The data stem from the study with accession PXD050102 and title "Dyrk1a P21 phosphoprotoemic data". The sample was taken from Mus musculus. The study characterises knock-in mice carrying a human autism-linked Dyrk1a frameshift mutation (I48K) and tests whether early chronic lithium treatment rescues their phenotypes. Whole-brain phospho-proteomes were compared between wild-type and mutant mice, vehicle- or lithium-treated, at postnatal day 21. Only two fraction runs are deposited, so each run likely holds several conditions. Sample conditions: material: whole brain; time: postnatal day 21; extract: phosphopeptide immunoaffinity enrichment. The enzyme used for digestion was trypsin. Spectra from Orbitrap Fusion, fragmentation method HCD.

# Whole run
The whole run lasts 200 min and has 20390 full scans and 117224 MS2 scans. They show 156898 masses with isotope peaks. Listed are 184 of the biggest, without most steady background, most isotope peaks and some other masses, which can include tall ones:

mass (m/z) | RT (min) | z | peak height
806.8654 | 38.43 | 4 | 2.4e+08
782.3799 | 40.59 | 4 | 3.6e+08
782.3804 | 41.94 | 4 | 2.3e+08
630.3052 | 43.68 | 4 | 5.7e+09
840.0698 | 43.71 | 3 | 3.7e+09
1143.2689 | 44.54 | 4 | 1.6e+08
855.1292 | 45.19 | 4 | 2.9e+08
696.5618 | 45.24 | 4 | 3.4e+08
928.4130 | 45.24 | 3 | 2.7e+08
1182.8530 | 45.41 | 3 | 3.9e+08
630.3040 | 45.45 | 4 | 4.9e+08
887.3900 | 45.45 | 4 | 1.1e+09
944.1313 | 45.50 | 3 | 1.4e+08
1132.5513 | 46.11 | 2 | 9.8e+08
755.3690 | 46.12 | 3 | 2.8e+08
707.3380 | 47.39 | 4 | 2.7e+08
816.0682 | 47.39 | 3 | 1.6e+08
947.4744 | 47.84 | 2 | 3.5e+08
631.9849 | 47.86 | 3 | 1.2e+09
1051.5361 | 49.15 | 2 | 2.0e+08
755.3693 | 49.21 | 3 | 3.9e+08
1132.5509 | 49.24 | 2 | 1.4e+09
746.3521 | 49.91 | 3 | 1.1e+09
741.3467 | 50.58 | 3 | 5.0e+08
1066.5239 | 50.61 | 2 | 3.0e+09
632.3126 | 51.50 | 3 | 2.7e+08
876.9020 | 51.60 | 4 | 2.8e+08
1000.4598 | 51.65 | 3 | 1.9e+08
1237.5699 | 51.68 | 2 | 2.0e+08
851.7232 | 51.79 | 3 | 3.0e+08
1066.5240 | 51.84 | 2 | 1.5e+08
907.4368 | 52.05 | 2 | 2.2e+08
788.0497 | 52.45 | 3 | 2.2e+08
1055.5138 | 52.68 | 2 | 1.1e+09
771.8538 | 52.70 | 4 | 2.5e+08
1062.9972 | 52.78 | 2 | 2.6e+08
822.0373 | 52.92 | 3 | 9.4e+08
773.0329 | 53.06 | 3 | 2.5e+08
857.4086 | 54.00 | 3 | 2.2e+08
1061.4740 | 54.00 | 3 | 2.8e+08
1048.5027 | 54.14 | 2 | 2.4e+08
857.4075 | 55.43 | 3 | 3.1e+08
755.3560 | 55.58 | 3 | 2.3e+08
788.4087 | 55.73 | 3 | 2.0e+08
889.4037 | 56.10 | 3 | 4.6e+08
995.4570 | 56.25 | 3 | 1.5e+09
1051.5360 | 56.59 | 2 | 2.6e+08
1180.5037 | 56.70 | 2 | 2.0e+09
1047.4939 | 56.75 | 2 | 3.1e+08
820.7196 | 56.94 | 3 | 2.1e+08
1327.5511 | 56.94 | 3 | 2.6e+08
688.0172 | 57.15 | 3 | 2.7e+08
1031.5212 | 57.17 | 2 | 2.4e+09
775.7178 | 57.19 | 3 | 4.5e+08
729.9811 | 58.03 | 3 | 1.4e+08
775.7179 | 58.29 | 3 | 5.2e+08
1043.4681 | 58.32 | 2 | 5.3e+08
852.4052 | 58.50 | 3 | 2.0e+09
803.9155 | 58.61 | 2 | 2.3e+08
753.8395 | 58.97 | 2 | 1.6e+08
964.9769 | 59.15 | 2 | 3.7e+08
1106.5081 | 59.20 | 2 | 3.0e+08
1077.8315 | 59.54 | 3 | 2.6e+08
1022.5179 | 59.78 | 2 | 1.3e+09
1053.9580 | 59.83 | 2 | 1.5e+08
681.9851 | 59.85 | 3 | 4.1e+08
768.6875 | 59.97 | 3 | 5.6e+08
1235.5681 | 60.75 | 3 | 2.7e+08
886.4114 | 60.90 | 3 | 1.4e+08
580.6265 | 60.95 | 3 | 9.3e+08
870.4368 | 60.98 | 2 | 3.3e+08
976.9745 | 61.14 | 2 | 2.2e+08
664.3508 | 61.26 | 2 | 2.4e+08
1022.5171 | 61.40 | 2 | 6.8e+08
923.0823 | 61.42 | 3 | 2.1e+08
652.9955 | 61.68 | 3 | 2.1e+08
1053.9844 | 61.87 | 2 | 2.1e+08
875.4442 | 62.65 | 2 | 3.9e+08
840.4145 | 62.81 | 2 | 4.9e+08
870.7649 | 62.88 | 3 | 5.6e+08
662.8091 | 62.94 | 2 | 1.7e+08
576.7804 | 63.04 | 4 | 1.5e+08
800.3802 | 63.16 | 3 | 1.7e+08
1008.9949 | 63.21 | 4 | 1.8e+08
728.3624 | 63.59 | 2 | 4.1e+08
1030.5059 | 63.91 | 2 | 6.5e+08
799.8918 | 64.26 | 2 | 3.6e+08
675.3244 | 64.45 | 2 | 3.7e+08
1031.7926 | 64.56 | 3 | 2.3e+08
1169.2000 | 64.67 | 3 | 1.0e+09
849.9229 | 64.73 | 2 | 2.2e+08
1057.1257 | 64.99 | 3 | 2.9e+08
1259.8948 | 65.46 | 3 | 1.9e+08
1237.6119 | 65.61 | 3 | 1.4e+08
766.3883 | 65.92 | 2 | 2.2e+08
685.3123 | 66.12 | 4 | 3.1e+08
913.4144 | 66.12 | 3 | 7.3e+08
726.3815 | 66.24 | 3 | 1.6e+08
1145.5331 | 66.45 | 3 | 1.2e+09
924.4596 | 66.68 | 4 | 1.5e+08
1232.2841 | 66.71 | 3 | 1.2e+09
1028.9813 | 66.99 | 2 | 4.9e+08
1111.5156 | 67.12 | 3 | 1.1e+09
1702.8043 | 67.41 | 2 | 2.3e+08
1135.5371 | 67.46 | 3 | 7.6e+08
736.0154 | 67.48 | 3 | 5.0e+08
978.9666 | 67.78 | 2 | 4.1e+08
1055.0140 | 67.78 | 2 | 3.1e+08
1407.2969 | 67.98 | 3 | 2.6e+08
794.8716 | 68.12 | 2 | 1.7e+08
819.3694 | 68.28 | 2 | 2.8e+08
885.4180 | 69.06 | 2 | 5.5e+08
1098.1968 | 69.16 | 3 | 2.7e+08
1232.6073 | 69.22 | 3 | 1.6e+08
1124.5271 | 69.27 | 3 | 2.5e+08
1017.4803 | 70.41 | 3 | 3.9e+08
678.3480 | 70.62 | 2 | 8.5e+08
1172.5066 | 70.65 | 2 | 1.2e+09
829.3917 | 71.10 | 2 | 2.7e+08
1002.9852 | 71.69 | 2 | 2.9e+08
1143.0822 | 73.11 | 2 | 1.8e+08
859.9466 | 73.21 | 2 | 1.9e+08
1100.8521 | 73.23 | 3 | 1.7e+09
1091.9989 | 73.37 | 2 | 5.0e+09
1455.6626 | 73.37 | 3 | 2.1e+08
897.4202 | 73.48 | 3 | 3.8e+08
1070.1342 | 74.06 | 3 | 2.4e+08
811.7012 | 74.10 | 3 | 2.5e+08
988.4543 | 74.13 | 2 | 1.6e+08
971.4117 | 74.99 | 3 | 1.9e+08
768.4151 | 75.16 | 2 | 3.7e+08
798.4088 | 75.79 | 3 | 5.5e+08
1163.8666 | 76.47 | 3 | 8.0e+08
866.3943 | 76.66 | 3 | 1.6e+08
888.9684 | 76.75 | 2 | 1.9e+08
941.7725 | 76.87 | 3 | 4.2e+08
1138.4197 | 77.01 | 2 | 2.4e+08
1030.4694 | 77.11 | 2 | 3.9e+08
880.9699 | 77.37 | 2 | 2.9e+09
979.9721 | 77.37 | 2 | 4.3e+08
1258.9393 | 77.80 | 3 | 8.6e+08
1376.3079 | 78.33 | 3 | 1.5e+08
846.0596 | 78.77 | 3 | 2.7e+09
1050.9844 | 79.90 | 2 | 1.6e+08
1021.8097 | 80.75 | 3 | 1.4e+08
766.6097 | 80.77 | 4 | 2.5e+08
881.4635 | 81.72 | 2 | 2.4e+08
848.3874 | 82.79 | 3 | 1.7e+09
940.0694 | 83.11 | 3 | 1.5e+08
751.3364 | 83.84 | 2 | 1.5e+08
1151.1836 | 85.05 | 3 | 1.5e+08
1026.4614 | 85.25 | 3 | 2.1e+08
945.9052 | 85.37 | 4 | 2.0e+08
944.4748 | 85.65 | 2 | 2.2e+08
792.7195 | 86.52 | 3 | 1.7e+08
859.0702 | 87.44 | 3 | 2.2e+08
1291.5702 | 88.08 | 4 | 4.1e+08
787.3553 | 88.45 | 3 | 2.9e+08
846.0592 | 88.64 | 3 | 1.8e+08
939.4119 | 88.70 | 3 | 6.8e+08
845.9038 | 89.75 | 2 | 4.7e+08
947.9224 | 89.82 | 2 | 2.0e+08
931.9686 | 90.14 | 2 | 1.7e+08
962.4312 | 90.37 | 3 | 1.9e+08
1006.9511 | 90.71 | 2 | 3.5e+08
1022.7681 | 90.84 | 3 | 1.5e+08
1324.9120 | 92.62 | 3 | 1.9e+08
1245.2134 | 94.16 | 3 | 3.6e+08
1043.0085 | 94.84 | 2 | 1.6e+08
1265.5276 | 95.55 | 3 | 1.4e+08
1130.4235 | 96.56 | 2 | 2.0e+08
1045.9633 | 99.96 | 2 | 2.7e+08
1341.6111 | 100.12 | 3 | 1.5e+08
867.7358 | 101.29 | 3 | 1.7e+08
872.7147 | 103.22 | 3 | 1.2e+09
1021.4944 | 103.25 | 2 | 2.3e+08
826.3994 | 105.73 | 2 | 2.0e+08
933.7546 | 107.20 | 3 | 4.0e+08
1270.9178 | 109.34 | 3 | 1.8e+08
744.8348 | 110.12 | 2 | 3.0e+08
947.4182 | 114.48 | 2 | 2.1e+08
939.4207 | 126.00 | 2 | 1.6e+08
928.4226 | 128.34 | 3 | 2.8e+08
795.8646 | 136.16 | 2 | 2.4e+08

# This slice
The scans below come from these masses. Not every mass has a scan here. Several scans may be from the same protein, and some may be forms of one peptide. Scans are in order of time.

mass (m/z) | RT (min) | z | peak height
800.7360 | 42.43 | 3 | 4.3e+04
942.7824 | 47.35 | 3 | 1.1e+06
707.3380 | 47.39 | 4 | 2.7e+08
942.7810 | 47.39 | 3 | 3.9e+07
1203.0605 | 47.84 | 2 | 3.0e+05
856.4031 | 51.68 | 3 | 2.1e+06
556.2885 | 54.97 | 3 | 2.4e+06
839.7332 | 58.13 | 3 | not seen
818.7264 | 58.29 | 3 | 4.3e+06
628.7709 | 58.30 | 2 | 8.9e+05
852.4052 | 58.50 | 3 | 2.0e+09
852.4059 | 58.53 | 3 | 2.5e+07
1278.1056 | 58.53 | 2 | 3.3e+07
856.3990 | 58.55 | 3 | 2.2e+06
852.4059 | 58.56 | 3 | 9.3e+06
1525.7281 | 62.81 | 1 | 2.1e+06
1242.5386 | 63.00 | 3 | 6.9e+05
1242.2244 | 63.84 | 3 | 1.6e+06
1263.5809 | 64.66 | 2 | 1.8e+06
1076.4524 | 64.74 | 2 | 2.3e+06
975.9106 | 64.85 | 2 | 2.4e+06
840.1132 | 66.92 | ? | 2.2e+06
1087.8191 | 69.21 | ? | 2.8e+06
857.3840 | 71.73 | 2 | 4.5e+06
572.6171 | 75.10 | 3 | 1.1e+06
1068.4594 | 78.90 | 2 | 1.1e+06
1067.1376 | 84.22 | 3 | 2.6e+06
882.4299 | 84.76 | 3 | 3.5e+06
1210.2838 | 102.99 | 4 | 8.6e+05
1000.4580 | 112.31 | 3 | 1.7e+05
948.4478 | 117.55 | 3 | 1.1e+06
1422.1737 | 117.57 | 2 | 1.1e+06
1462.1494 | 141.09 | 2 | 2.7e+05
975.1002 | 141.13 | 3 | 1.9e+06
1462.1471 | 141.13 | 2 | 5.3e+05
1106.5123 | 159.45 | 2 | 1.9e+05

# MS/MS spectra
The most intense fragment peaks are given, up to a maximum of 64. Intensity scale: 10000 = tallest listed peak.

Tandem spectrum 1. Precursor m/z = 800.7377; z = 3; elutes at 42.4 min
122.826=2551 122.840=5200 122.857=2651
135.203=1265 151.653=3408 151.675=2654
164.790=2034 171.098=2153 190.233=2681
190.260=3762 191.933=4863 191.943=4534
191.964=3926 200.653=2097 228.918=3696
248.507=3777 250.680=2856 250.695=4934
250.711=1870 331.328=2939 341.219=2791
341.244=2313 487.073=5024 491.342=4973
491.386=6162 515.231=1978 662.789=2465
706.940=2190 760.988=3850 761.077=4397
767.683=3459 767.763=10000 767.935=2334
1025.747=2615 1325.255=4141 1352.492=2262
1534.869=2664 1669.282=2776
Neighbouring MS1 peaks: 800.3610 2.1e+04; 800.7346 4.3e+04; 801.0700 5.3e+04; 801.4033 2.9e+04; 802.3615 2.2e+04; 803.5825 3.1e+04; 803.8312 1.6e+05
Peptide call: none found

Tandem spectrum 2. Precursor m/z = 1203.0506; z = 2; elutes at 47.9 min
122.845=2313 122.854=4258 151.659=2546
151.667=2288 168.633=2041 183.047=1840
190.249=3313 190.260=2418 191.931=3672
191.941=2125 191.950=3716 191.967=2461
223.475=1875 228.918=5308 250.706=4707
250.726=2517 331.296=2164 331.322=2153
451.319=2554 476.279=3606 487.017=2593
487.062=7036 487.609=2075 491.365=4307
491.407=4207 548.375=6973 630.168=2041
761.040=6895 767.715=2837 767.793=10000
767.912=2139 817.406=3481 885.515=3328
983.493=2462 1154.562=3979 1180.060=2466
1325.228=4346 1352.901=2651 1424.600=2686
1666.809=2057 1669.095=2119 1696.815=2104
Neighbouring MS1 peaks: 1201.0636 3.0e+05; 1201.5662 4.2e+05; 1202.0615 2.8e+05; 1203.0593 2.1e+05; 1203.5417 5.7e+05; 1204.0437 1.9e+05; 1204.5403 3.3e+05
Peptide call: (tmtpro)-GNPEDSC(cam)ASEAPGNS(ph)PK(tmtpro)
Chance of being right: 90%
From: Cystin-1 (Cys1, Q8R4T1)
Assigned peaks: {"451.32": "y1", "548.38": "y2", "983.49": "y6", "476.28": "b2", "817.41": "b5", "885.52": "y6-98"}

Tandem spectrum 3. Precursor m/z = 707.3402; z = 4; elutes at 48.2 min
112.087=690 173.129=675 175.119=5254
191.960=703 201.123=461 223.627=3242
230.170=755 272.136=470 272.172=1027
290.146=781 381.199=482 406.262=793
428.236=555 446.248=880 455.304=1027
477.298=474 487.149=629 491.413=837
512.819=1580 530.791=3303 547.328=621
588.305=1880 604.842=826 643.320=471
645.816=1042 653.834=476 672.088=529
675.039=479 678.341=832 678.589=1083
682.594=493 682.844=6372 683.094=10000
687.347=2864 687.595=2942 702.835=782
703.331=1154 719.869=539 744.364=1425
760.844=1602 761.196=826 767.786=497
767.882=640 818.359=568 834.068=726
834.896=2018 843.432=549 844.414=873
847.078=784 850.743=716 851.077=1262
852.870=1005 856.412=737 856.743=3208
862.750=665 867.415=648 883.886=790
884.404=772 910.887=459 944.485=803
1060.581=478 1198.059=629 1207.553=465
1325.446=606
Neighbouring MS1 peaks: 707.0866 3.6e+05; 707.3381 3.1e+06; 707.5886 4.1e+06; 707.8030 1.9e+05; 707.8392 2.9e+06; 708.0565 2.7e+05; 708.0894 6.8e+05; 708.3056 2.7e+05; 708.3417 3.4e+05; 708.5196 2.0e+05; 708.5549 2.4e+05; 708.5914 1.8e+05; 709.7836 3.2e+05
Peptide call: (tmtpro)-TAK(tmtpro)DS(ph)DDDDDVTVTVDRDR
Chance of being right: 99%
From: Syntaxin-1A (Stx1a, O35526)
Assigned peaks: {"175.12": "y1", "290.15": "y2", "446.25": "y3", "223.63": "y3^2", "381.20": "y6^2", "1060.58": "y9", "530.79": "y9^2", "588.31": "y10^2", "645.82": "y11^2", "703.33": "y12^2", "760.84": "y13^2", "818.36": "y14^2", "406.26": "b1", "477.30": "b2", "455.30": "b3^2", "512.82": "b4^2", "653.83": "b6^2", "883.89": "b10^2", "272.14": "y2-18", "428.24": "y3-18", "643.32": "y5-17", "744.36": "y6-17", "843.43": "y7-17", "944.49": "y8-17", "852.87": "y15-98^2", "547.33": "b5-98^2", "604.84": "b6-98^2", "719.87": "b8-98^2", "834.90": "b10-98^2", "682.84": "precursor-98^4", "702.84": "precursor-18^4", "173.13": "int. VT-28", "201.12": "int. VT", "112.09": "imm R-17", "683.09": "precursor-98^4 M+1"}

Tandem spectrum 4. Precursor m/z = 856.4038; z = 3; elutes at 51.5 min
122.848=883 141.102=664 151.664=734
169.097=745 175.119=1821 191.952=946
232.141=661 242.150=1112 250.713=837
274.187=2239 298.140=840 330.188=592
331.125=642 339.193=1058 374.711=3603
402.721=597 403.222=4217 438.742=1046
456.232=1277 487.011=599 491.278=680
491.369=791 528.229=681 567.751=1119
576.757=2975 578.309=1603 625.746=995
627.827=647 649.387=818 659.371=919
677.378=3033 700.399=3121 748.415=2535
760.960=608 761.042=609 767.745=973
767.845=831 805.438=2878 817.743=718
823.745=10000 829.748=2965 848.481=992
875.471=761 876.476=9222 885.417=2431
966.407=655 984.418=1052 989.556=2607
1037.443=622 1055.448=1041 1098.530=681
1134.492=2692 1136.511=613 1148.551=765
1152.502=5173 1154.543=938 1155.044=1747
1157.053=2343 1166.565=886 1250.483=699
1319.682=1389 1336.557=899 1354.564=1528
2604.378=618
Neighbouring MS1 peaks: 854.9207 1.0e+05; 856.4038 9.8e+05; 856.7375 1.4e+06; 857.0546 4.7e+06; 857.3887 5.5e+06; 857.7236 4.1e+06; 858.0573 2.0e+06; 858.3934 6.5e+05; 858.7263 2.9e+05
Peptide call: (tmtpro)-SFSASQSTDREEAS(ph)PVTEVR
Chance of being right: 85%
From: Zinc finger and BTB domain containing 21 (Zbtb21, E9Q444)
Assigned peaks: {"175.12": "y1", "274.19": "y2", "403.22": "y3", "700.40": "y6", "1098.53": "y10-98", "627.83": "y11-98^2", "885.42": "b14-98^2", "823.75": "precursor-98^3"}

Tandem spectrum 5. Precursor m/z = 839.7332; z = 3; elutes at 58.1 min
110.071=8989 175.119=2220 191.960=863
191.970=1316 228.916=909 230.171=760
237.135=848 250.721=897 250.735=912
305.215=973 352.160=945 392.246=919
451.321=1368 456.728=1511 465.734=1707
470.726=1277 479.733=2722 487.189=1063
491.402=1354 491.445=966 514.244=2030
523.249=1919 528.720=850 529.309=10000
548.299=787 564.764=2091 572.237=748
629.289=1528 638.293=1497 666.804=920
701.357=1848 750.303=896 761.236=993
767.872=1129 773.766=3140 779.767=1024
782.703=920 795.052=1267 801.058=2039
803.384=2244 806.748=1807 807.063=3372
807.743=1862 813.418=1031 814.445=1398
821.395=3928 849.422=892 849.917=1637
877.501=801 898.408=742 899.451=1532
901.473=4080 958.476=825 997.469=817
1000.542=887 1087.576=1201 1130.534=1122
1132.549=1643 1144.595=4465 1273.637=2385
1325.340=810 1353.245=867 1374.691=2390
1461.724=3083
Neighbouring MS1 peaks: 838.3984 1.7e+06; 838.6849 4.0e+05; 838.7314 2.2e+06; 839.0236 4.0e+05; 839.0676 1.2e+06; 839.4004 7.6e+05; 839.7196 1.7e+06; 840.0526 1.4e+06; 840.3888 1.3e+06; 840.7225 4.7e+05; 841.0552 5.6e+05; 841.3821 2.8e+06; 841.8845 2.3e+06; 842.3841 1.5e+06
Peptide call: (tmtpro)-SS(ph)SGSEHSTEGSVSLGDGPLSR
Chance of being right: 35%
Runners-up: (tmtpro)-SSS(ph)GSEHSTEGSVSLGDGPLSR (25%); (tmtpro)-SSSGS(ph)EHSTEGSVSLGDGPLSR (20%); (tmtpro)-S(ph)SSGSEHSTEGSVSLGDGPLSR (10%)
The peaks do not settle the modification site.
From: La-related protein 4 (Larp4, Q8BWW4)
Assigned peaks (best match): {"175.12": "y1", "529.31": "y5", "701.36": "y7", "814.45": "y8", "901.47": "y9", "1000.54": "y10", "1087.58": "y11", "1144.60": "y12", "1273.64": "y13", "1374.69": "y14", "1461.72": "y15", "392.25": "b1", "528.72": "b7^2", "572.24": "b8^2", "548.30": "b3-98", "821.40": "b6-98", "479.73": "b7-98^2", "523.25": "b8-98^2", "638.29": "b10-98^2", "666.80": "b11-98^2", "750.30": "b12-18^2", "807.06": "precursor-98^3", "110.07": "imm H", "305.22": "tag ion"}

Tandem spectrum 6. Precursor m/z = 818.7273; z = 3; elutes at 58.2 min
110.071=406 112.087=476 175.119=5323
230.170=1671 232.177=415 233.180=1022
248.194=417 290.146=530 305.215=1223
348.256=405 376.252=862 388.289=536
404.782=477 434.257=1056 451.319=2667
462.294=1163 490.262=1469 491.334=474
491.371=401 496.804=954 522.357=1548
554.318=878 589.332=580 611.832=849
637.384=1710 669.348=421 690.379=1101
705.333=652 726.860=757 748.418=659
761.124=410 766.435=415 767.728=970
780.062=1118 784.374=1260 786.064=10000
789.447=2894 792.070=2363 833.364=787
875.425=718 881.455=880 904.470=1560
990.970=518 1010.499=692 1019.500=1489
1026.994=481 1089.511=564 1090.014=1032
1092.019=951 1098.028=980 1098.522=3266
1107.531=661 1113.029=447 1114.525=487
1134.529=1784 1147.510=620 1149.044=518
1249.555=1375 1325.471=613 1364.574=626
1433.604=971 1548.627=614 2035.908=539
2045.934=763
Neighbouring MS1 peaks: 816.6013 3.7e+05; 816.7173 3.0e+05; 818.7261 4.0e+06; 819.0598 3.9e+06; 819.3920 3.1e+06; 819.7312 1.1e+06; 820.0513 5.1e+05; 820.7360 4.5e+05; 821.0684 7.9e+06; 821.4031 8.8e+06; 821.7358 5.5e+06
Peptide call: (tmtpro)-AK(tmtpro)DS(ph)DDDDDVTVTVDR
Chance of being right: 99%
From: Syntaxin-1A (Stx1a, O35526)
Assigned peaks: {"175.12": "y1", "290.15": "y2", "490.26": "y4", "589.33": "y5", "690.38": "y6", "789.45": "y7", "904.47": "y8", "1019.50": "y9", "1134.53": "y10", "1249.56": "y11", "1364.57": "y12", "376.25": "b1", "404.78": "b2^2", "462.29": "b3^2", "833.36": "b9^2", "1433.60": "y13-98", "1548.63": "y14-98", "990.97": "y15-98^2", "496.80": "b4-98^2", "554.32": "b5-98^2", "611.83": "b6-98^2", "669.35": "b7-98^2", "726.86": "b8-98^2", "784.37": "b9-98^2", "348.26": "a1", "786.06": "precursor-98^3", "112.09": "imm R-17", "305.22": "tag ion"}

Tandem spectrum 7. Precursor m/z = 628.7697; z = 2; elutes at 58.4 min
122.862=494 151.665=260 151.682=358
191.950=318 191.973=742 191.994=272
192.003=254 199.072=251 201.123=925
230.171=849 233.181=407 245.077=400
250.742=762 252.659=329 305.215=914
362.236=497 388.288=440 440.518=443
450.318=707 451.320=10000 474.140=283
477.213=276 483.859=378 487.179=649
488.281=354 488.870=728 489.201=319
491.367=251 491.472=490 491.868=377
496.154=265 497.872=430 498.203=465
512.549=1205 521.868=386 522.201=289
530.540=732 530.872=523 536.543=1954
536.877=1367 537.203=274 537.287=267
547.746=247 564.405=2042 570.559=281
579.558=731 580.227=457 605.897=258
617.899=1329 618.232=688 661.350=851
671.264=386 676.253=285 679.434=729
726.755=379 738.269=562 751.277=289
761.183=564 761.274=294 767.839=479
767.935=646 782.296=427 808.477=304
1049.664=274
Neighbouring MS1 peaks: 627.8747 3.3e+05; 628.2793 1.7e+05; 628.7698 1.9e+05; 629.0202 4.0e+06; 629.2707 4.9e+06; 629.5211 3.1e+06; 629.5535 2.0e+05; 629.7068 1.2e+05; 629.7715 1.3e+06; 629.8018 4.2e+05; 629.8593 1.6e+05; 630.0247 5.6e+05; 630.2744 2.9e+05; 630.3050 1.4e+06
Peptide call: none found

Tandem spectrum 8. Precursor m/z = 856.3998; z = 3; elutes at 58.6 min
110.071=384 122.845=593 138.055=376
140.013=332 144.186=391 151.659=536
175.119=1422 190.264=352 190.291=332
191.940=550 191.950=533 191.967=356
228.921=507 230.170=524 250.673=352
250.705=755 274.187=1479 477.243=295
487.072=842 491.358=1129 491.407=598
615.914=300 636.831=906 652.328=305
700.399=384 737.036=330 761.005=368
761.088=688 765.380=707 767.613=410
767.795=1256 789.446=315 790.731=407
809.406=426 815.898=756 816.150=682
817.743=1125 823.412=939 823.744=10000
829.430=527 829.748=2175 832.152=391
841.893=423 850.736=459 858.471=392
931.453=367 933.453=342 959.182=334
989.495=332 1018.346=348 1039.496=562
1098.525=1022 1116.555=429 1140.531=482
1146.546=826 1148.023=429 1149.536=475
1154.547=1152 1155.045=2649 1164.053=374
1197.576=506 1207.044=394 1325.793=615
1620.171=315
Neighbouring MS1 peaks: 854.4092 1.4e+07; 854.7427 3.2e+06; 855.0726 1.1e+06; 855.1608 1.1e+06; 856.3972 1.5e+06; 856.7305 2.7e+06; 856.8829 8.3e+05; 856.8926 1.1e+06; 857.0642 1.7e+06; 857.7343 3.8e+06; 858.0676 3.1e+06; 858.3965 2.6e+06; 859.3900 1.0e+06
The same precursor as scan 4, but 7 min later. A modification may sit on another residue here, which would move the fragments between the two sites. The peaks in common include scan 4's y1, y2 and y6.
Peptide call: (tmtpro)-SFS(ph)ASQSTDREEASPVTEVR
Chance of being right: 50%
Runners-up: (tmtpro)-S(ph)FSASQSTDREEASPVTEVR (15%); (tmtpro)-SFSAS(ph)QSTDREEASPVTEVR (10%); (tmtpro)-SFSASQS(ph)TDREEASPVTEVR (5%)
The peaks do not settle the modification site.
From: Zinc finger and BTB domain containing 21 (Zbtb21, E9Q444)
Assigned peaks (best match): {"175.12": "y1", "274.19": "y2", "700.40": "y6", "858.47": "y8", "1116.56": "y10", "636.83": "y11^2", "931.45": "y17^2", "1039.50": "y19-98^2", "1197.58": "b9-98", "823.74": "precursor-98^3", "850.74": "precursor-17^3"}

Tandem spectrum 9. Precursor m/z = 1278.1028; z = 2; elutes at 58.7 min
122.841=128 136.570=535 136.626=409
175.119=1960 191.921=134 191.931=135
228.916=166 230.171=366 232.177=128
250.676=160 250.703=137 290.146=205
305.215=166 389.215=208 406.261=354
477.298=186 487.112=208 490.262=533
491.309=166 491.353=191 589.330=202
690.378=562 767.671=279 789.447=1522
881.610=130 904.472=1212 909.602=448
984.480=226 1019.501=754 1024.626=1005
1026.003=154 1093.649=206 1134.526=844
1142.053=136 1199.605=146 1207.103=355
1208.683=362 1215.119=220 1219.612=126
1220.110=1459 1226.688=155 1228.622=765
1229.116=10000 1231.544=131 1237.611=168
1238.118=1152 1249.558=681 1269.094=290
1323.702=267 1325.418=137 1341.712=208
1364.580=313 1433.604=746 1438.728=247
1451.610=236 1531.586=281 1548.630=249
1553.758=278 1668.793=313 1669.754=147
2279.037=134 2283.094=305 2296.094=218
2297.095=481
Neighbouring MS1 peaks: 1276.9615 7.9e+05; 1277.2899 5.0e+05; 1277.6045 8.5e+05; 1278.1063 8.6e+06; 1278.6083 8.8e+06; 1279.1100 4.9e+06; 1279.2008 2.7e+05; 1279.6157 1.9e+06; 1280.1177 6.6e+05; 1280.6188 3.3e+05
Compared with scan 6, this peptide measures about 101.03 Da heavier. Shared peaks include that scan's y5, y6, y7, y8, y9, y10, y11 and y12.
Peptide call: (tmtpro)-TAK(tmtpro)DS(ph)DDDDDVTVTVDR
Chance of being right: 99%
From: Syntaxin-1A (Stx1a, O35526)
Assigned peaks: {"175.12": "y1", "290.15": "y2", "389.22": "y3", "490.26": "y4", "589.33": "y5", "690.38": "y6", "789.45": "y7", "904.47": "y8", "1019.50": "y9", "1134.53": "y10", "1249.56": "y11", "1364.58": "y12", "1531.59": "y13", "406.26": "b1", "477.30": "b2", "909.60": "b3", "1024.63": "b4", "1231.54": "y11-18", "1433.60": "y13-98", "1548.63": "y14-98", "1093.65": "b5-98", "1208.68": "b6-98", "1323.70": "b7-98", "1438.73": "b8-98", "1553.76": "b9-98", "1668.79": "b10-98", "984.48": "b13-98^2", "2283.09": "b16-98", "1142.05": "b16-98^2", "881.61": "a3", "1229.12": "precursor-98^2", "1269.09": "precursor-18^2", "305.22": "tag ion"}

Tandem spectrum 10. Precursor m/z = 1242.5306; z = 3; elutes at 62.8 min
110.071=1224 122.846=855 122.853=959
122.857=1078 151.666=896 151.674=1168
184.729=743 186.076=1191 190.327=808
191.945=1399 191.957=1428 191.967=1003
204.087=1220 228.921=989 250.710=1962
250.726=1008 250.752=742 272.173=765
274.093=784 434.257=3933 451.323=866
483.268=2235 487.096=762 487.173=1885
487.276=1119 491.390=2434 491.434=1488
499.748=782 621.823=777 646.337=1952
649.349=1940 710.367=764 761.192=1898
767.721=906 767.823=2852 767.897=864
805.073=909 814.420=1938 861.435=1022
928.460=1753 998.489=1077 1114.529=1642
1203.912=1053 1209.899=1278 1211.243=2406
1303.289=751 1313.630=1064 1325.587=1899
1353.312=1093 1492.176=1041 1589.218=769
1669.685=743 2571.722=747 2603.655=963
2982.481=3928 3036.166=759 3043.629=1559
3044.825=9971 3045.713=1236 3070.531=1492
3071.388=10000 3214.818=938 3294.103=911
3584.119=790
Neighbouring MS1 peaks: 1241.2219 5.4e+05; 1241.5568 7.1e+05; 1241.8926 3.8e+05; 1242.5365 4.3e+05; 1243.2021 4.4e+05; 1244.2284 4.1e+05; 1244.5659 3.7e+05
Peptide call: (tmtpro)-EPN(deam)GS(ph)AHASGSTSEEAEEQEAQADNPSFPNPR
Chance of being right: 90%
From: Adenylate cyclase type 3 (Adcy3, Q8VHH7)
Assigned peaks: {"272.17": "y2", "483.27": "y4", "814.42": "y7", "928.46": "y8", "1114.53": "y10", "1313.63": "y12", "434.26": "b1", "646.34": "b3", "110.07": "imm H"}

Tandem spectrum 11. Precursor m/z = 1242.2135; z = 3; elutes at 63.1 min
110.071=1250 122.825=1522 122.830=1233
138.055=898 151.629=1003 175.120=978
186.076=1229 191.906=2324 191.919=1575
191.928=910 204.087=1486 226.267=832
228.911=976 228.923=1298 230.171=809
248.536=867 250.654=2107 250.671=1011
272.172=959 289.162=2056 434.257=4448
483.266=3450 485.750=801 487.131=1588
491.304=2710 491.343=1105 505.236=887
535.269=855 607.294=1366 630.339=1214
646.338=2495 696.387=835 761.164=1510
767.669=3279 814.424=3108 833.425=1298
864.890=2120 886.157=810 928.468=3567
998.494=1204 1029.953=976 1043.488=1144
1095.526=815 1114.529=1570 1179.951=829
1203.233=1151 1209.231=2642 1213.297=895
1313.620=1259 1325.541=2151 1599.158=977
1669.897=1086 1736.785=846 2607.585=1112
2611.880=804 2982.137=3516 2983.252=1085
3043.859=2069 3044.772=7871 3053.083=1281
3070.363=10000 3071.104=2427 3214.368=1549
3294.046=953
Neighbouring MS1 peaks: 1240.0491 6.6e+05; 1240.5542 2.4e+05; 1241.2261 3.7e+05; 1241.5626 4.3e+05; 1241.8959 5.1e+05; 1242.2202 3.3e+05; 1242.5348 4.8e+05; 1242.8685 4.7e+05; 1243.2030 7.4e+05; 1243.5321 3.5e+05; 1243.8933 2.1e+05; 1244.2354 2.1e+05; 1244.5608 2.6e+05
Relative to scan 10, the neutral mass is about 0.95 Da lighter. The peaks in common include scan 10's b1, y2, y4, y7, y8, y10 and y12.
Peptide call: (tmtpro)-EPNGS(ph)AHASGSTSEEAEEQEAQADNPSFPNPR
Chance of being right: 75%
Runners-up: (tmtpro)-EPNGSAHAS(ph)GSTSEEAEEQEAQADNPSFPNPR (5%)
The peaks do not settle the modification site.
From: Adenylate cyclase type 3 (Adcy3, Q8VHH7), if the peptide is right
Assigned peaks (best match): {"175.12": "y1", "272.17": "y2", "483.27": "y4", "630.34": "y5", "814.42": "y7", "928.47": "y8", "1043.49": "y9", "1114.53": "y10", "1313.62": "y12", "434.26": "b1", "110.07": "imm H"}

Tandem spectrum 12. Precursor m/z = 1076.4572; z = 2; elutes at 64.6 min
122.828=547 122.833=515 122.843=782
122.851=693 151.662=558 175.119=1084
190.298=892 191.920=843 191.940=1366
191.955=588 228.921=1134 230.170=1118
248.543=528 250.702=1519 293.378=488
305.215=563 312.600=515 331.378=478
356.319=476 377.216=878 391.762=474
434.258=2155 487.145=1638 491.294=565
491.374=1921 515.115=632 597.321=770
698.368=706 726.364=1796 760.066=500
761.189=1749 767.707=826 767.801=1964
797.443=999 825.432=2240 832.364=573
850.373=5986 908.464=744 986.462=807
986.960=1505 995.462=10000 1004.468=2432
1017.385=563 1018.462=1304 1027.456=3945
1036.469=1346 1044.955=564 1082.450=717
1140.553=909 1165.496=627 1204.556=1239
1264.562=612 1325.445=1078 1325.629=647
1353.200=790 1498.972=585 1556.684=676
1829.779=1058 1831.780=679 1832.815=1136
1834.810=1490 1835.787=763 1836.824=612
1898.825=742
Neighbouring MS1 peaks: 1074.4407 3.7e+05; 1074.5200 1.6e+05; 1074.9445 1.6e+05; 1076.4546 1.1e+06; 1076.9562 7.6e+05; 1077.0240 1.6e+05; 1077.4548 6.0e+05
Peptide call: (tmtpro)-EYEVM(ox)YS(ph)PSC(cam)ETTR
Chance of being right: 99%
From: La-related protein 4 (Larp4, Q8BWW4)
Assigned peaks: {"175.12": "y1", "377.22": "y3", "850.37": "y7", "434.26": "b1", "597.32": "b2", "726.36": "b3", "825.43": "b4", "832.36": "y7-18", "1082.45": "y9-98", "908.46": "b5-64", "1204.56": "b7-98", "698.37": "a3", "797.44": "a4", "1027.46": "precursor-98^2", "305.22": "tag ion"}

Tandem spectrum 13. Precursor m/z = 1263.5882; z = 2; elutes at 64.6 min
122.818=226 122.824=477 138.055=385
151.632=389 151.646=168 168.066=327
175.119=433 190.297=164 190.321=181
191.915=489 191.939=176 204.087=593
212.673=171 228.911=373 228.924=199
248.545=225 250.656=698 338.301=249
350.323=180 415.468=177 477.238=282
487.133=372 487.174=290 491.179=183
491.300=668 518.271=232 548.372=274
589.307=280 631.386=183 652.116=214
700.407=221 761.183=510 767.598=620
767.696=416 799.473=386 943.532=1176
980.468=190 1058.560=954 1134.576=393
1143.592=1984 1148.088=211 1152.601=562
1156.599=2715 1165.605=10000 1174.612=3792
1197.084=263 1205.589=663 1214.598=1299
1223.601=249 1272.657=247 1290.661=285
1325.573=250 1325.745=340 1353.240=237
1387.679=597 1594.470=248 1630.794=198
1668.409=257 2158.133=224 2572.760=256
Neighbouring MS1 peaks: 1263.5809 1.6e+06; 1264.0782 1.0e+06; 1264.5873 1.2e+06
Peptide call: (tmtpro)-S(ph)RTS(ph)VQTEDDQLIAGQSAR
Chance of being right: 65%
Runners-up: (tmtpro)-SRT(ph)S(ph)VQTEDDQLIAGQSAR (15%); (tmtpro)-S(ph)RTSVQT(ph)EDDQLIAGQSAR (5%)
The peaks do not settle the modification site.
From: Catenin alpha-2 (Ctnna2, Q61301) (or a close relative)
Assigned peaks (best match): {"175.12": "y1", "518.27": "y5", "589.31": "y6", "943.53": "y9", "1058.56": "y10", "1630.79": "y15", "631.39": "b3-98", "1214.60": "precursor-98^2"}

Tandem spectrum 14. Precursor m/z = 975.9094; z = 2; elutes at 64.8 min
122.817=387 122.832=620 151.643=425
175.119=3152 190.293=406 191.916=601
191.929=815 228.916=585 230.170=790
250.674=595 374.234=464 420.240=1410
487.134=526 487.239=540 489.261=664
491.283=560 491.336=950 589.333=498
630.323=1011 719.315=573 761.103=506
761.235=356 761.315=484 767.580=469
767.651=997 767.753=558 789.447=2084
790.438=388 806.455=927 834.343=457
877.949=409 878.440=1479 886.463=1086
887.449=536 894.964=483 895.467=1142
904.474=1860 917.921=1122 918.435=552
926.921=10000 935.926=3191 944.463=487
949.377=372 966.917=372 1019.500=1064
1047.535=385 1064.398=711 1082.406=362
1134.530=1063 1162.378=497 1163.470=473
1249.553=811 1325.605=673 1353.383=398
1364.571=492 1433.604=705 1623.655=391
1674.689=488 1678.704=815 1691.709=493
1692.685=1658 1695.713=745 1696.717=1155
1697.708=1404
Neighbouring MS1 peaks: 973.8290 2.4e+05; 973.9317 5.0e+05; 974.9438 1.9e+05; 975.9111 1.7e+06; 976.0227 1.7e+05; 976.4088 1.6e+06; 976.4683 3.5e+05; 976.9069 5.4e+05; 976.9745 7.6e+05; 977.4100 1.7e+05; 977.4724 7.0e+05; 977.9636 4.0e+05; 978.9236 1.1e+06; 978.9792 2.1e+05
Compared with scan 6, this peptide measures about 503.36 Da lighter. Recurring here: that scan's y1, y5, y7, y8, y9, y10, y11 and y12.
Peptide call: (tmtpro)-DS(ph)DDDDDVTVTVDR
Chance of being right: 99%
From: Syntaxin-1A (Stx1a, O35526)
Assigned peaks: {"175.12": "y1", "589.33": "y5", "789.45": "y7", "904.47": "y8", "1019.50": "y9", "1134.53": "y10", "1249.55": "y11", "1364.57": "y12", "420.24": "b1", "1162.38": "b7", "886.46": "y8-18", "887.45": "y8-17", "1433.60": "y13-98", "489.26": "b2-98", "719.32": "b4-98", "834.34": "b5-98", "949.38": "b6-98", "1064.40": "b7-98", "1163.47": "b8-98", "926.92": "precursor-98^2", "966.92": "precursor-18^2"}

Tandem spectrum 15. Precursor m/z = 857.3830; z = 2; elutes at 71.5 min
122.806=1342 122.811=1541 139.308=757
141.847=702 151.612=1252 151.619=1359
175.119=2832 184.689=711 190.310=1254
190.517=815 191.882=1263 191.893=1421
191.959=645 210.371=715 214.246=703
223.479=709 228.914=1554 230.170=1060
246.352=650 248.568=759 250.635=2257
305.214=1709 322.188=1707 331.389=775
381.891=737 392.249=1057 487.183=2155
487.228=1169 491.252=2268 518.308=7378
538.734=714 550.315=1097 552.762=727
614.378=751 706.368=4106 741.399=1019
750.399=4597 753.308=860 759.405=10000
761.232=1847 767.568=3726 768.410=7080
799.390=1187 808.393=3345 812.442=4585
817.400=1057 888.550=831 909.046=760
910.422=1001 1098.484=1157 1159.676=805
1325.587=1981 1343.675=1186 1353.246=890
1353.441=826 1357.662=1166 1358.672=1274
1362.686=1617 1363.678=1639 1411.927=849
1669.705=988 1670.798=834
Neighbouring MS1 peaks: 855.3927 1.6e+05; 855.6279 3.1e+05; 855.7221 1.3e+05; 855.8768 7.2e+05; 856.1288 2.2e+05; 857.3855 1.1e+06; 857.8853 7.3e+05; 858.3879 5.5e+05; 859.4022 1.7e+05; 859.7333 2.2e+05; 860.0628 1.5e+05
Peptide call: (tmtpro)-SGTSS(ph)PQS(ph)PVFR
Chance of being right: 75%
Runners-up: (tmtpro)-SGTS(ph)SPQS(ph)PVFR (5%)
The peaks do not settle the modification site.
From: Actin filament-associated protein 1 (Afap1, Q80YS6), if the peptide is right
Assigned peaks (best match): {"175.12": "y1", "322.19": "y2", "518.31": "y4", "910.42": "y7", "392.25": "b1", "550.32": "b3", "812.44": "y7-98", "706.37": "b5-98", "1098.48": "b8-98", "808.39": "precursor-98^2", "305.21": "tag ion"}

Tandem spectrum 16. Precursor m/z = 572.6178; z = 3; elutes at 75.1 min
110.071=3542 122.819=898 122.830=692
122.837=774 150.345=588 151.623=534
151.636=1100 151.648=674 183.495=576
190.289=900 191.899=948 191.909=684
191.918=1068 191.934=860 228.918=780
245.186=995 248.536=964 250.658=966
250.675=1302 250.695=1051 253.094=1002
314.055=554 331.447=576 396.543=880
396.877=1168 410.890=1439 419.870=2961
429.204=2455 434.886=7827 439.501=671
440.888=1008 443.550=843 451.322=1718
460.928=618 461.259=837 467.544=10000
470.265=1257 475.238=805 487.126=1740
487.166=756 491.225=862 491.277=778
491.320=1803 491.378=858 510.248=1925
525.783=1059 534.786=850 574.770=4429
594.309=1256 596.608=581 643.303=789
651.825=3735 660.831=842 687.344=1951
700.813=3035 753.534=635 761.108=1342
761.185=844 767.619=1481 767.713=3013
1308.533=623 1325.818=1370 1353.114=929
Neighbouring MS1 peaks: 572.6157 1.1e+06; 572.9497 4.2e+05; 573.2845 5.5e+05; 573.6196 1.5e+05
Peptide call: (tmtpro)-YRS(ph)IDEHDAII
Chance of being right: 98%
From: Porimin (Tmem123, Q91Z22)
Assigned peaks: {"245.19": "y2", "510.25": "b5^2", "574.77": "b6^2", "643.30": "b7^2", "700.81": "b8^2", "461.26": "b5-98^2", "525.78": "b6-98^2", "594.31": "b7-98^2", "651.83": "b8-98^2", "687.34": "b9-98^2", "110.07": "imm H"}

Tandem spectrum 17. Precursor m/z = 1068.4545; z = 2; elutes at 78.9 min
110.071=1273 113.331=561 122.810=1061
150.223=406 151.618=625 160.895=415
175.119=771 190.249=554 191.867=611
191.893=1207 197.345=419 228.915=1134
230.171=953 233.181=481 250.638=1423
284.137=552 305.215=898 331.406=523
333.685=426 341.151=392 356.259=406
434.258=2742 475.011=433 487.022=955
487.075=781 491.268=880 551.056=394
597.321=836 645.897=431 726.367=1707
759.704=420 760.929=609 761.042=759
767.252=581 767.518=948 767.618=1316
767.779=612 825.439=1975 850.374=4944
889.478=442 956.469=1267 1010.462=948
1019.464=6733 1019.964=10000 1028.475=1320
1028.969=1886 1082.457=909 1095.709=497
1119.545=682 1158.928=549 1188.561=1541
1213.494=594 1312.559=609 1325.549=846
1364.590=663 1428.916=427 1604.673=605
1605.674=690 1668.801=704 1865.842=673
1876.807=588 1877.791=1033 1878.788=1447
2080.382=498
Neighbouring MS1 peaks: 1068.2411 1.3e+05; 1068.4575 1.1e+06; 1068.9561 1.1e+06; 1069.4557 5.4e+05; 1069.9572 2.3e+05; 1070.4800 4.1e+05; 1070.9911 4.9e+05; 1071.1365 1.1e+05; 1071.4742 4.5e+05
Against scan 12, the neutral mass is about 16.01 Da lighter. The peaks in common include that scan's b1, b2, b3, b4, y1 and y7.
Peptide call: (tmtpro)-EYEVMYS(ph)PSC(cam)ETTR
Chance of being right: 99%
From: La-related protein 4 (Larp4, Q8BWW4)
Assigned peaks: {"175.12": "y1", "850.37": "y7", "434.26": "b1", "597.32": "b2", "726.37": "b3", "825.44": "b4", "956.47": "b5", "1119.55": "b6", "1082.46": "y9-98", "1213.49": "y10-98", "1312.56": "y11-98", "1604.67": "y13-98", "1188.56": "b7-98", "1019.46": "precursor-98^2", "305.22": "tag ion", "1019.96": "precursor-98^2 M+1", "1605.67": "y13-98 M+1"}

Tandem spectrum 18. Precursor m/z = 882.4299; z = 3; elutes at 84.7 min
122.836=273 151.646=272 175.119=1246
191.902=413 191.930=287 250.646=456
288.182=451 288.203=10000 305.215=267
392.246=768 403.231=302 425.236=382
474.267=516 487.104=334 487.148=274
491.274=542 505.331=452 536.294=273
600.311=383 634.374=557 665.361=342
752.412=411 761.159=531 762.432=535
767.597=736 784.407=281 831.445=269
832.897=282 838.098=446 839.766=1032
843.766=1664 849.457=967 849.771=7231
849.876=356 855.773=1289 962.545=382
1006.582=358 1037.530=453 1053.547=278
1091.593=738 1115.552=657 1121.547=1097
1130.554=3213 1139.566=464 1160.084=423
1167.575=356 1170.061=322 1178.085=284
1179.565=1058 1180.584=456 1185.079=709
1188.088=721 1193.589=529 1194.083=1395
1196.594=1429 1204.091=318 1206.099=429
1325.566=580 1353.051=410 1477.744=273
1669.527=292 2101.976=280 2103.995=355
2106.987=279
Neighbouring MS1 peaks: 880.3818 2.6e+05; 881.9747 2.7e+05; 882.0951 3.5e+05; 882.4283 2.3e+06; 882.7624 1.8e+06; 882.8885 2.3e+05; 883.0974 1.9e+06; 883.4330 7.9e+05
Peptide call: (tmtpro)-SIEQSIEQEEGLNRSS(ph)ADLR
Chance of being right: 55%
Runners-up: (tmtpro)-SIEQSIEQEEGLNRS(ph)SADLR (45%)
The peaks do not settle the modification site.
From: Syntaxin-1A (Stx1a, O35526)
Assigned peaks (best match): {"175.12": "y1", "288.20": "y2", "403.23": "y3", "474.27": "y4", "392.25": "b1", "505.33": "b2", "634.37": "b3", "762.43": "b4", "849.46": "b5", "962.55": "b6", "1091.59": "b7", "1477.74": "b10", "600.31": "y11-98^2", "831.45": "b5-18", "1037.53": "b16-98^2", "1130.55": "b18-98^2", "849.77": "precursor-98^3", "305.22": "tag ion"}

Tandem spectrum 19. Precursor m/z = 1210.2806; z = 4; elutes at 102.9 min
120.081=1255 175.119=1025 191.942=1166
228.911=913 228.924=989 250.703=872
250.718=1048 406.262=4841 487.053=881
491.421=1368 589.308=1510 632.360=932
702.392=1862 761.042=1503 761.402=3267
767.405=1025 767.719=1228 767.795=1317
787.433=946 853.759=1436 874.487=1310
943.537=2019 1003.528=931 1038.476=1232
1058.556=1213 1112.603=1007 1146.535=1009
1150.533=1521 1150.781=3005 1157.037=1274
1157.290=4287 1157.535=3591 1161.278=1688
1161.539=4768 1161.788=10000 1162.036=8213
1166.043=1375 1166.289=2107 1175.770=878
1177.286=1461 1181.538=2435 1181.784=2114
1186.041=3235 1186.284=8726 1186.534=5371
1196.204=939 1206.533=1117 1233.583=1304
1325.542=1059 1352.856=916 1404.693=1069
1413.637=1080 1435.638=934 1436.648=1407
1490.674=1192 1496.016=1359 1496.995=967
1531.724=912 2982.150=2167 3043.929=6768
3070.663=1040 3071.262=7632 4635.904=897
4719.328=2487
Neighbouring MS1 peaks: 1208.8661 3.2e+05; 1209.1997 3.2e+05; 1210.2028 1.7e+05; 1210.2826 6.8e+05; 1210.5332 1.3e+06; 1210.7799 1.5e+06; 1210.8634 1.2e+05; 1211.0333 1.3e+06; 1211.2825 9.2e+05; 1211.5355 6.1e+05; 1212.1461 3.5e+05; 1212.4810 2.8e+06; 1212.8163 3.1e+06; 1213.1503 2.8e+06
Peptide call: (tmtpro)-TPEELEDDSDFEQEDYDVRS(ph)RTS(ph)VQTEDDQLIAGQSAR
Chance of being right: 20%
Runners-up: (tmtpro)-TPEELEDDSDFEQEDY(ph)DVRS(ph)RTSVQTEDDQLIAGQSAR (10%); (tmtpro)-TPEELEDDSDFEQEDYDVRS(ph)RT(ph)SVQTEDDQLIAGQSAR (10%); (tmtpro)-TPEELEDDSDFEQEDY(ph)DVRSRTS(ph)VQTEDDQLIAGQSAR (10%)
The peaks do not settle the modification site.
From: Catenin alpha-2 (Ctnna2, Q61301), if the peptide is right
Assigned peaks (best match): {"175.12": "y1", "589.31": "y6", "702.39": "y7", "943.54": "y9", "1058.56": "y10", "1531.72": "y14", "406.26": "b1", "632.36": "b3", "761.40": "b4", "874.49": "b5", "1003.53": "b6", "1233.58": "b8", "1435.64": "b10", "120.08": "imm F", "1436.65": "b10 M+1"}

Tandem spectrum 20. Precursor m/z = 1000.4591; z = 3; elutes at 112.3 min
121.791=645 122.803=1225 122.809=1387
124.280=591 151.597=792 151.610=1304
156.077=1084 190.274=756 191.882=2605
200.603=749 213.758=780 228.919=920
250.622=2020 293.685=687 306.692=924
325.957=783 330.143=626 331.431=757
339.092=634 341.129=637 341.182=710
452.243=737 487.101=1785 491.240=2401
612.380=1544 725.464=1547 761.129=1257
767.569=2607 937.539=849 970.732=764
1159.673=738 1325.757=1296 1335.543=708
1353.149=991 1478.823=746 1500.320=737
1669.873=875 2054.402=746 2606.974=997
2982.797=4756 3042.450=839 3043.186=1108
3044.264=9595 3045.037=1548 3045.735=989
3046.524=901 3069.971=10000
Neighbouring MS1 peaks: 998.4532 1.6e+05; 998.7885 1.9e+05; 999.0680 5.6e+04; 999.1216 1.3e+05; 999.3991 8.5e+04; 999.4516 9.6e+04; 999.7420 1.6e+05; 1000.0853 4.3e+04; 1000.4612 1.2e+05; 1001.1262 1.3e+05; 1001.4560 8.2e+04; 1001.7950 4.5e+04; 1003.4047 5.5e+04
Peptide call: not identified

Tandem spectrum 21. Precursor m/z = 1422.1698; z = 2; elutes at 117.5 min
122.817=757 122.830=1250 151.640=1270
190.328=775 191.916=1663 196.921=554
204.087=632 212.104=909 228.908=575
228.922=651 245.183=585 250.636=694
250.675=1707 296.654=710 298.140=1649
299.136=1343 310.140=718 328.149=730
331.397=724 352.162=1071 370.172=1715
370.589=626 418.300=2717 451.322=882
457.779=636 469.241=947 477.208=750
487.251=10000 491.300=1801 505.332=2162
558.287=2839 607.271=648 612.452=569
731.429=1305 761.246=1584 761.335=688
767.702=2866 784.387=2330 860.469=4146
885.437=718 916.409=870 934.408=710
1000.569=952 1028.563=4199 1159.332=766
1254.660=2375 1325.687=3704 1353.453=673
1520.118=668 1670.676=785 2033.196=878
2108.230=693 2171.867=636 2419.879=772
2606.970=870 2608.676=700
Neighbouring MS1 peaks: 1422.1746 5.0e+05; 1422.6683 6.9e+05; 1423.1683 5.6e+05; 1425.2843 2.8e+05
Peptide call: (tmtpro)-LSPEEPAPEAPET(ph)PETPEAPGGSAV
Chance of being right: 85%
From: Isoform 3 of TSC22 domain family protein 3 (Tsc22d3, Q9Z2S7-3) (or a close relative)
Assigned peaks: {"487.25": "y6", "558.29": "y7", "784.39": "y9", "885.44": "y10", "418.30": "b1", "505.33": "b2", "731.43": "b4", "860.47": "b5", "1028.56": "b7", "1254.66": "b9", "1325.69": "b10", "469.24": "y6-18", "1000.57": "a7", "212.10": "int. PGG", "298.14": "int. EPA", "299.14": "int. PGGS", "310.14": "int. PET-18", "328.15": "int. PET", "370.17": "int. PGGSA"}

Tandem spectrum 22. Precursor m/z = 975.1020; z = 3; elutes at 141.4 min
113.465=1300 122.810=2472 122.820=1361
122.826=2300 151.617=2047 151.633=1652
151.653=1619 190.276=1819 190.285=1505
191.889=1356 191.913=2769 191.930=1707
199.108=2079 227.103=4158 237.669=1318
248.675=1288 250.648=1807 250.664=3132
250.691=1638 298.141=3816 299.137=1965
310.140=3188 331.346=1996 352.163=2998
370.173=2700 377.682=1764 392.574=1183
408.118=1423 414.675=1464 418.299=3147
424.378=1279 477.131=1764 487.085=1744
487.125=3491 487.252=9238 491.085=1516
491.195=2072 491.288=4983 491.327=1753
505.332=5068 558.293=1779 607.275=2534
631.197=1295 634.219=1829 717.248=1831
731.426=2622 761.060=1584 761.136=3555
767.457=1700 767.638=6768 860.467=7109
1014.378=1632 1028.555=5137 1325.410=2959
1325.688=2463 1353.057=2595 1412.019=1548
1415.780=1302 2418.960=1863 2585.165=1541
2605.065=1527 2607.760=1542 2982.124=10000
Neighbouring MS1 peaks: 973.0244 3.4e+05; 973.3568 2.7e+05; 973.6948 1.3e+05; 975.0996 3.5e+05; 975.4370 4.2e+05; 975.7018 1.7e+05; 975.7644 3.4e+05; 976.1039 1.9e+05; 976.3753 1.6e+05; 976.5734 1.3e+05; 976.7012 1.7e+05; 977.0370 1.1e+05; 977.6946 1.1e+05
Against scan 21, this peptide measures about 79.96 Da heavier. The peaks in common include scan 21's b1, b2, b4, b5, b7, b10, y6 and y7.
Peptide call: (tmtpro)-LSPEEPAPEAPET(ph)PET(ph)PEAPGGSAV
Chance of being right: 90%
From: Isoform 3 of TSC22 domain family protein 3 (Tsc22d3, Q9Z2S7-3) (or a close relative)
Assigned peaks: {"487.25": "y6", "558.29": "y7", "2418.96": "y23", "418.30": "b1", "505.33": "b2", "731.43": "b4", "860.47": "b5", "1028.56": "b7", "1325.69": "b10", "298.14": "int. EPA", "299.14": "int. PGGS", "370.17": "int. PGGSA", "408.12": "int. PET(ph)"}

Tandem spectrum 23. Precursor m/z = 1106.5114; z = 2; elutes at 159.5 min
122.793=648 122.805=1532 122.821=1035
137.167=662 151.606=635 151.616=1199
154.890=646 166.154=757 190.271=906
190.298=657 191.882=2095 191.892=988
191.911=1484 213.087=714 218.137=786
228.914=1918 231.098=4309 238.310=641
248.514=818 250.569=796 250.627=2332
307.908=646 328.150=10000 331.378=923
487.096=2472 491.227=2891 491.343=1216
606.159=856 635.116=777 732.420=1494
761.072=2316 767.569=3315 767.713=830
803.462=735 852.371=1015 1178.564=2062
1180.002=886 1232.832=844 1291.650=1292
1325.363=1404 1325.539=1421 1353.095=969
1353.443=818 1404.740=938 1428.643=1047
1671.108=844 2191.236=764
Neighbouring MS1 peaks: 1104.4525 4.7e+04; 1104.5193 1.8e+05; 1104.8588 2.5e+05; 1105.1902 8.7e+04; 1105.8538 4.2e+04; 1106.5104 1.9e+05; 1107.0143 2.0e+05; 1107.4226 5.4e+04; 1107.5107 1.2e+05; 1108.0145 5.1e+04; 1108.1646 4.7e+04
Peptide call: (tmtpro)-QGLEAMDEILSS(ph)PEPPD
Chance of being right: 80%
Runners-up: (tmtpro)-QGLEAMDEILS(ph)SPEPPD (10%)
The peaks do not settle the modification site.
From: Secernin-1 (Scrn1, Q9CZC8)
Assigned peaks (best match): {"231.10": "y2", "328.15": "y3", "732.42": "b4", "803.46": "b5", "1178.56": "b8", "1291.65": "b9", "1404.74": "b10", "213.09": "y2-18"}

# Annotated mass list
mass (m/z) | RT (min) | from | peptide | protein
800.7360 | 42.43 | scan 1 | not assigned | -
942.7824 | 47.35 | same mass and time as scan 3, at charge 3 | (tmtpro)-TAK(tmtpro)DS(ph)DDDDDVTVTVDRDR | Stx1a
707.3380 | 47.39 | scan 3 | (tmtpro)-TAK(tmtpro)DS(ph)DDDDDVTVTVDRDR | Stx1a
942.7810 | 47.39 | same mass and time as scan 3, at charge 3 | (tmtpro)-TAK(tmtpro)DS(ph)DDDDDVTVTVDRDR | Stx1a
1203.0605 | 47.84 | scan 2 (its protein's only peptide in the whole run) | (tmtpro)-GNPEDSC(cam)ASEAPGNS(ph)PK(tmtpro) | Cys1 (rests on one peptide)
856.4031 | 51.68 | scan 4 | (tmtpro)-SFSASQSTDREEAS(ph)PVTEVR | Zbtb21
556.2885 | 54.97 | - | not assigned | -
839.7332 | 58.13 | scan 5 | (tmtpro)-SS(ph)SGSEHSTEGSVSLGDGPLSR (site uncertain) | Larp4
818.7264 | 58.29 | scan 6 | (tmtpro)-AK(tmtpro)DS(ph)DDDDDVTVTVDR | Stx1a
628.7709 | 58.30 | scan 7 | not assigned | -
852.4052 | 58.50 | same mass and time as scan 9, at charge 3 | (tmtpro)-TAK(tmtpro)DS(ph)DDDDDVTVTVDR | Stx1a
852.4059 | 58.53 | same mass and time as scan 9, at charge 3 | (tmtpro)-TAK(tmtpro)DS(ph)DDDDDVTVTVDR | Stx1a
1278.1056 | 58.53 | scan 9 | (tmtpro)-TAK(tmtpro)DS(ph)DDDDDVTVTVDR | Stx1a
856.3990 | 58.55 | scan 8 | (tmtpro)-SFS(ph)ASQSTDREEASPVTEVR (site uncertain) | Zbtb21
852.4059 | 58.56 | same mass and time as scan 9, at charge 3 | (tmtpro)-TAK(tmtpro)DS(ph)DDDDDVTVTVDR | Stx1a
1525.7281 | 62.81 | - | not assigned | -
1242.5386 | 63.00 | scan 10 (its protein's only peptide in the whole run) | (tmtpro)-EPN(deam)GS(ph)AHASGSTSEEAEEQEAQADNPSFPNPR | Adcy3 (rests on one peptide)
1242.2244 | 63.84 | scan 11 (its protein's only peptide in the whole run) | (tmtpro)-EPNGS(ph)AHASGSTSEEAEEQEAQADNPSFPNPR (uncertain) | Adcy3, if the peptide is right (rests on one peptide)
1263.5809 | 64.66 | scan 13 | (tmtpro)-S(ph)RTS(ph)VQTEDDQLIAGQSAR (site uncertain) | Ctnna2 (or a close relative)
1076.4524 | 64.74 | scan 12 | (tmtpro)-EYEVM(ox)YS(ph)PSC(cam)ETTR | Larp4
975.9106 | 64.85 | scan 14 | (tmtpro)-DS(ph)DDDDDVTVTVDR | Stx1a
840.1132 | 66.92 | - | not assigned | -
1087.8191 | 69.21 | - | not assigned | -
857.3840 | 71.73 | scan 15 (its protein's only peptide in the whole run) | (tmtpro)-SGTSS(ph)PQS(ph)PVFR (uncertain) | Afap1, if the peptide is right (rests on one peptide)
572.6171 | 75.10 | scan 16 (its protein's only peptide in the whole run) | (tmtpro)-YRS(ph)IDEHDAII | Tmem123 (rests on one peptide)
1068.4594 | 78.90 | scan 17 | (tmtpro)-EYEVMYS(ph)PSC(cam)ETTR | Larp4
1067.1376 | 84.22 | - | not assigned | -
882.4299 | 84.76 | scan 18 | (tmtpro)-SIEQSIEQEEGLNRSS(ph)ADLR (site uncertain) | Stx1a
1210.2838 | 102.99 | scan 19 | (tmtpro)-TPEELEDDSDFEQEDYDVRS(ph)RTS(ph)VQTEDDQLIAGQSAR (only a guess) | Ctnna2, if the peptide is right
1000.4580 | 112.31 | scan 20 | not assigned | -
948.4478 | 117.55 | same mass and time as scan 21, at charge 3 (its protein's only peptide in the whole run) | (tmtpro)-LSPEEPAPEAPET(ph)PETPEAPGGSAV | Tsc22d3 (or a close relative) (rests on one peptide)
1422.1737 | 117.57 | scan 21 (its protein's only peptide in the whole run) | (tmtpro)-LSPEEPAPEAPET(ph)PETPEAPGGSAV | Tsc22d3 (or a close relative) (rests on one peptide)
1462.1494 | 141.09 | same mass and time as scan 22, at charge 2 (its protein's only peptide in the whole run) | (tmtpro)-LSPEEPAPEAPET(ph)PET(ph)PEAPGGSAV | Tsc22d3 (or a close relative) (rests on one peptide)
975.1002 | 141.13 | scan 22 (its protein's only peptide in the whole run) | (tmtpro)-LSPEEPAPEAPET(ph)PET(ph)PEAPGGSAV | Tsc22d3 (or a close relative) (rests on one peptide)
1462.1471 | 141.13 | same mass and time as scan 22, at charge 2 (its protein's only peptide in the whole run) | (tmtpro)-LSPEEPAPEAPET(ph)PET(ph)PEAPGGSAV | Tsc22d3 (or a close relative) (rests on one peptide)
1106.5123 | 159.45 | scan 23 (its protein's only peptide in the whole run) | (tmtpro)-QGLEAMDEILSS(ph)PEPPD (site uncertain) | Scrn1 (rests on one peptide)

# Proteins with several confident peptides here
- Scans 3, 6, 9, 14 and 18: 5 peptides of Syntaxin-1A (Stx1a, O35526). These scans cover residues 10-28 and 95-114 of its 288 residues.
- Scans 5, 12 and 17: 2 peptides of La-related protein 4 (Larp4, Q8BWW4). These scans cover residues 63-76 and 376-397 of its 719 residues.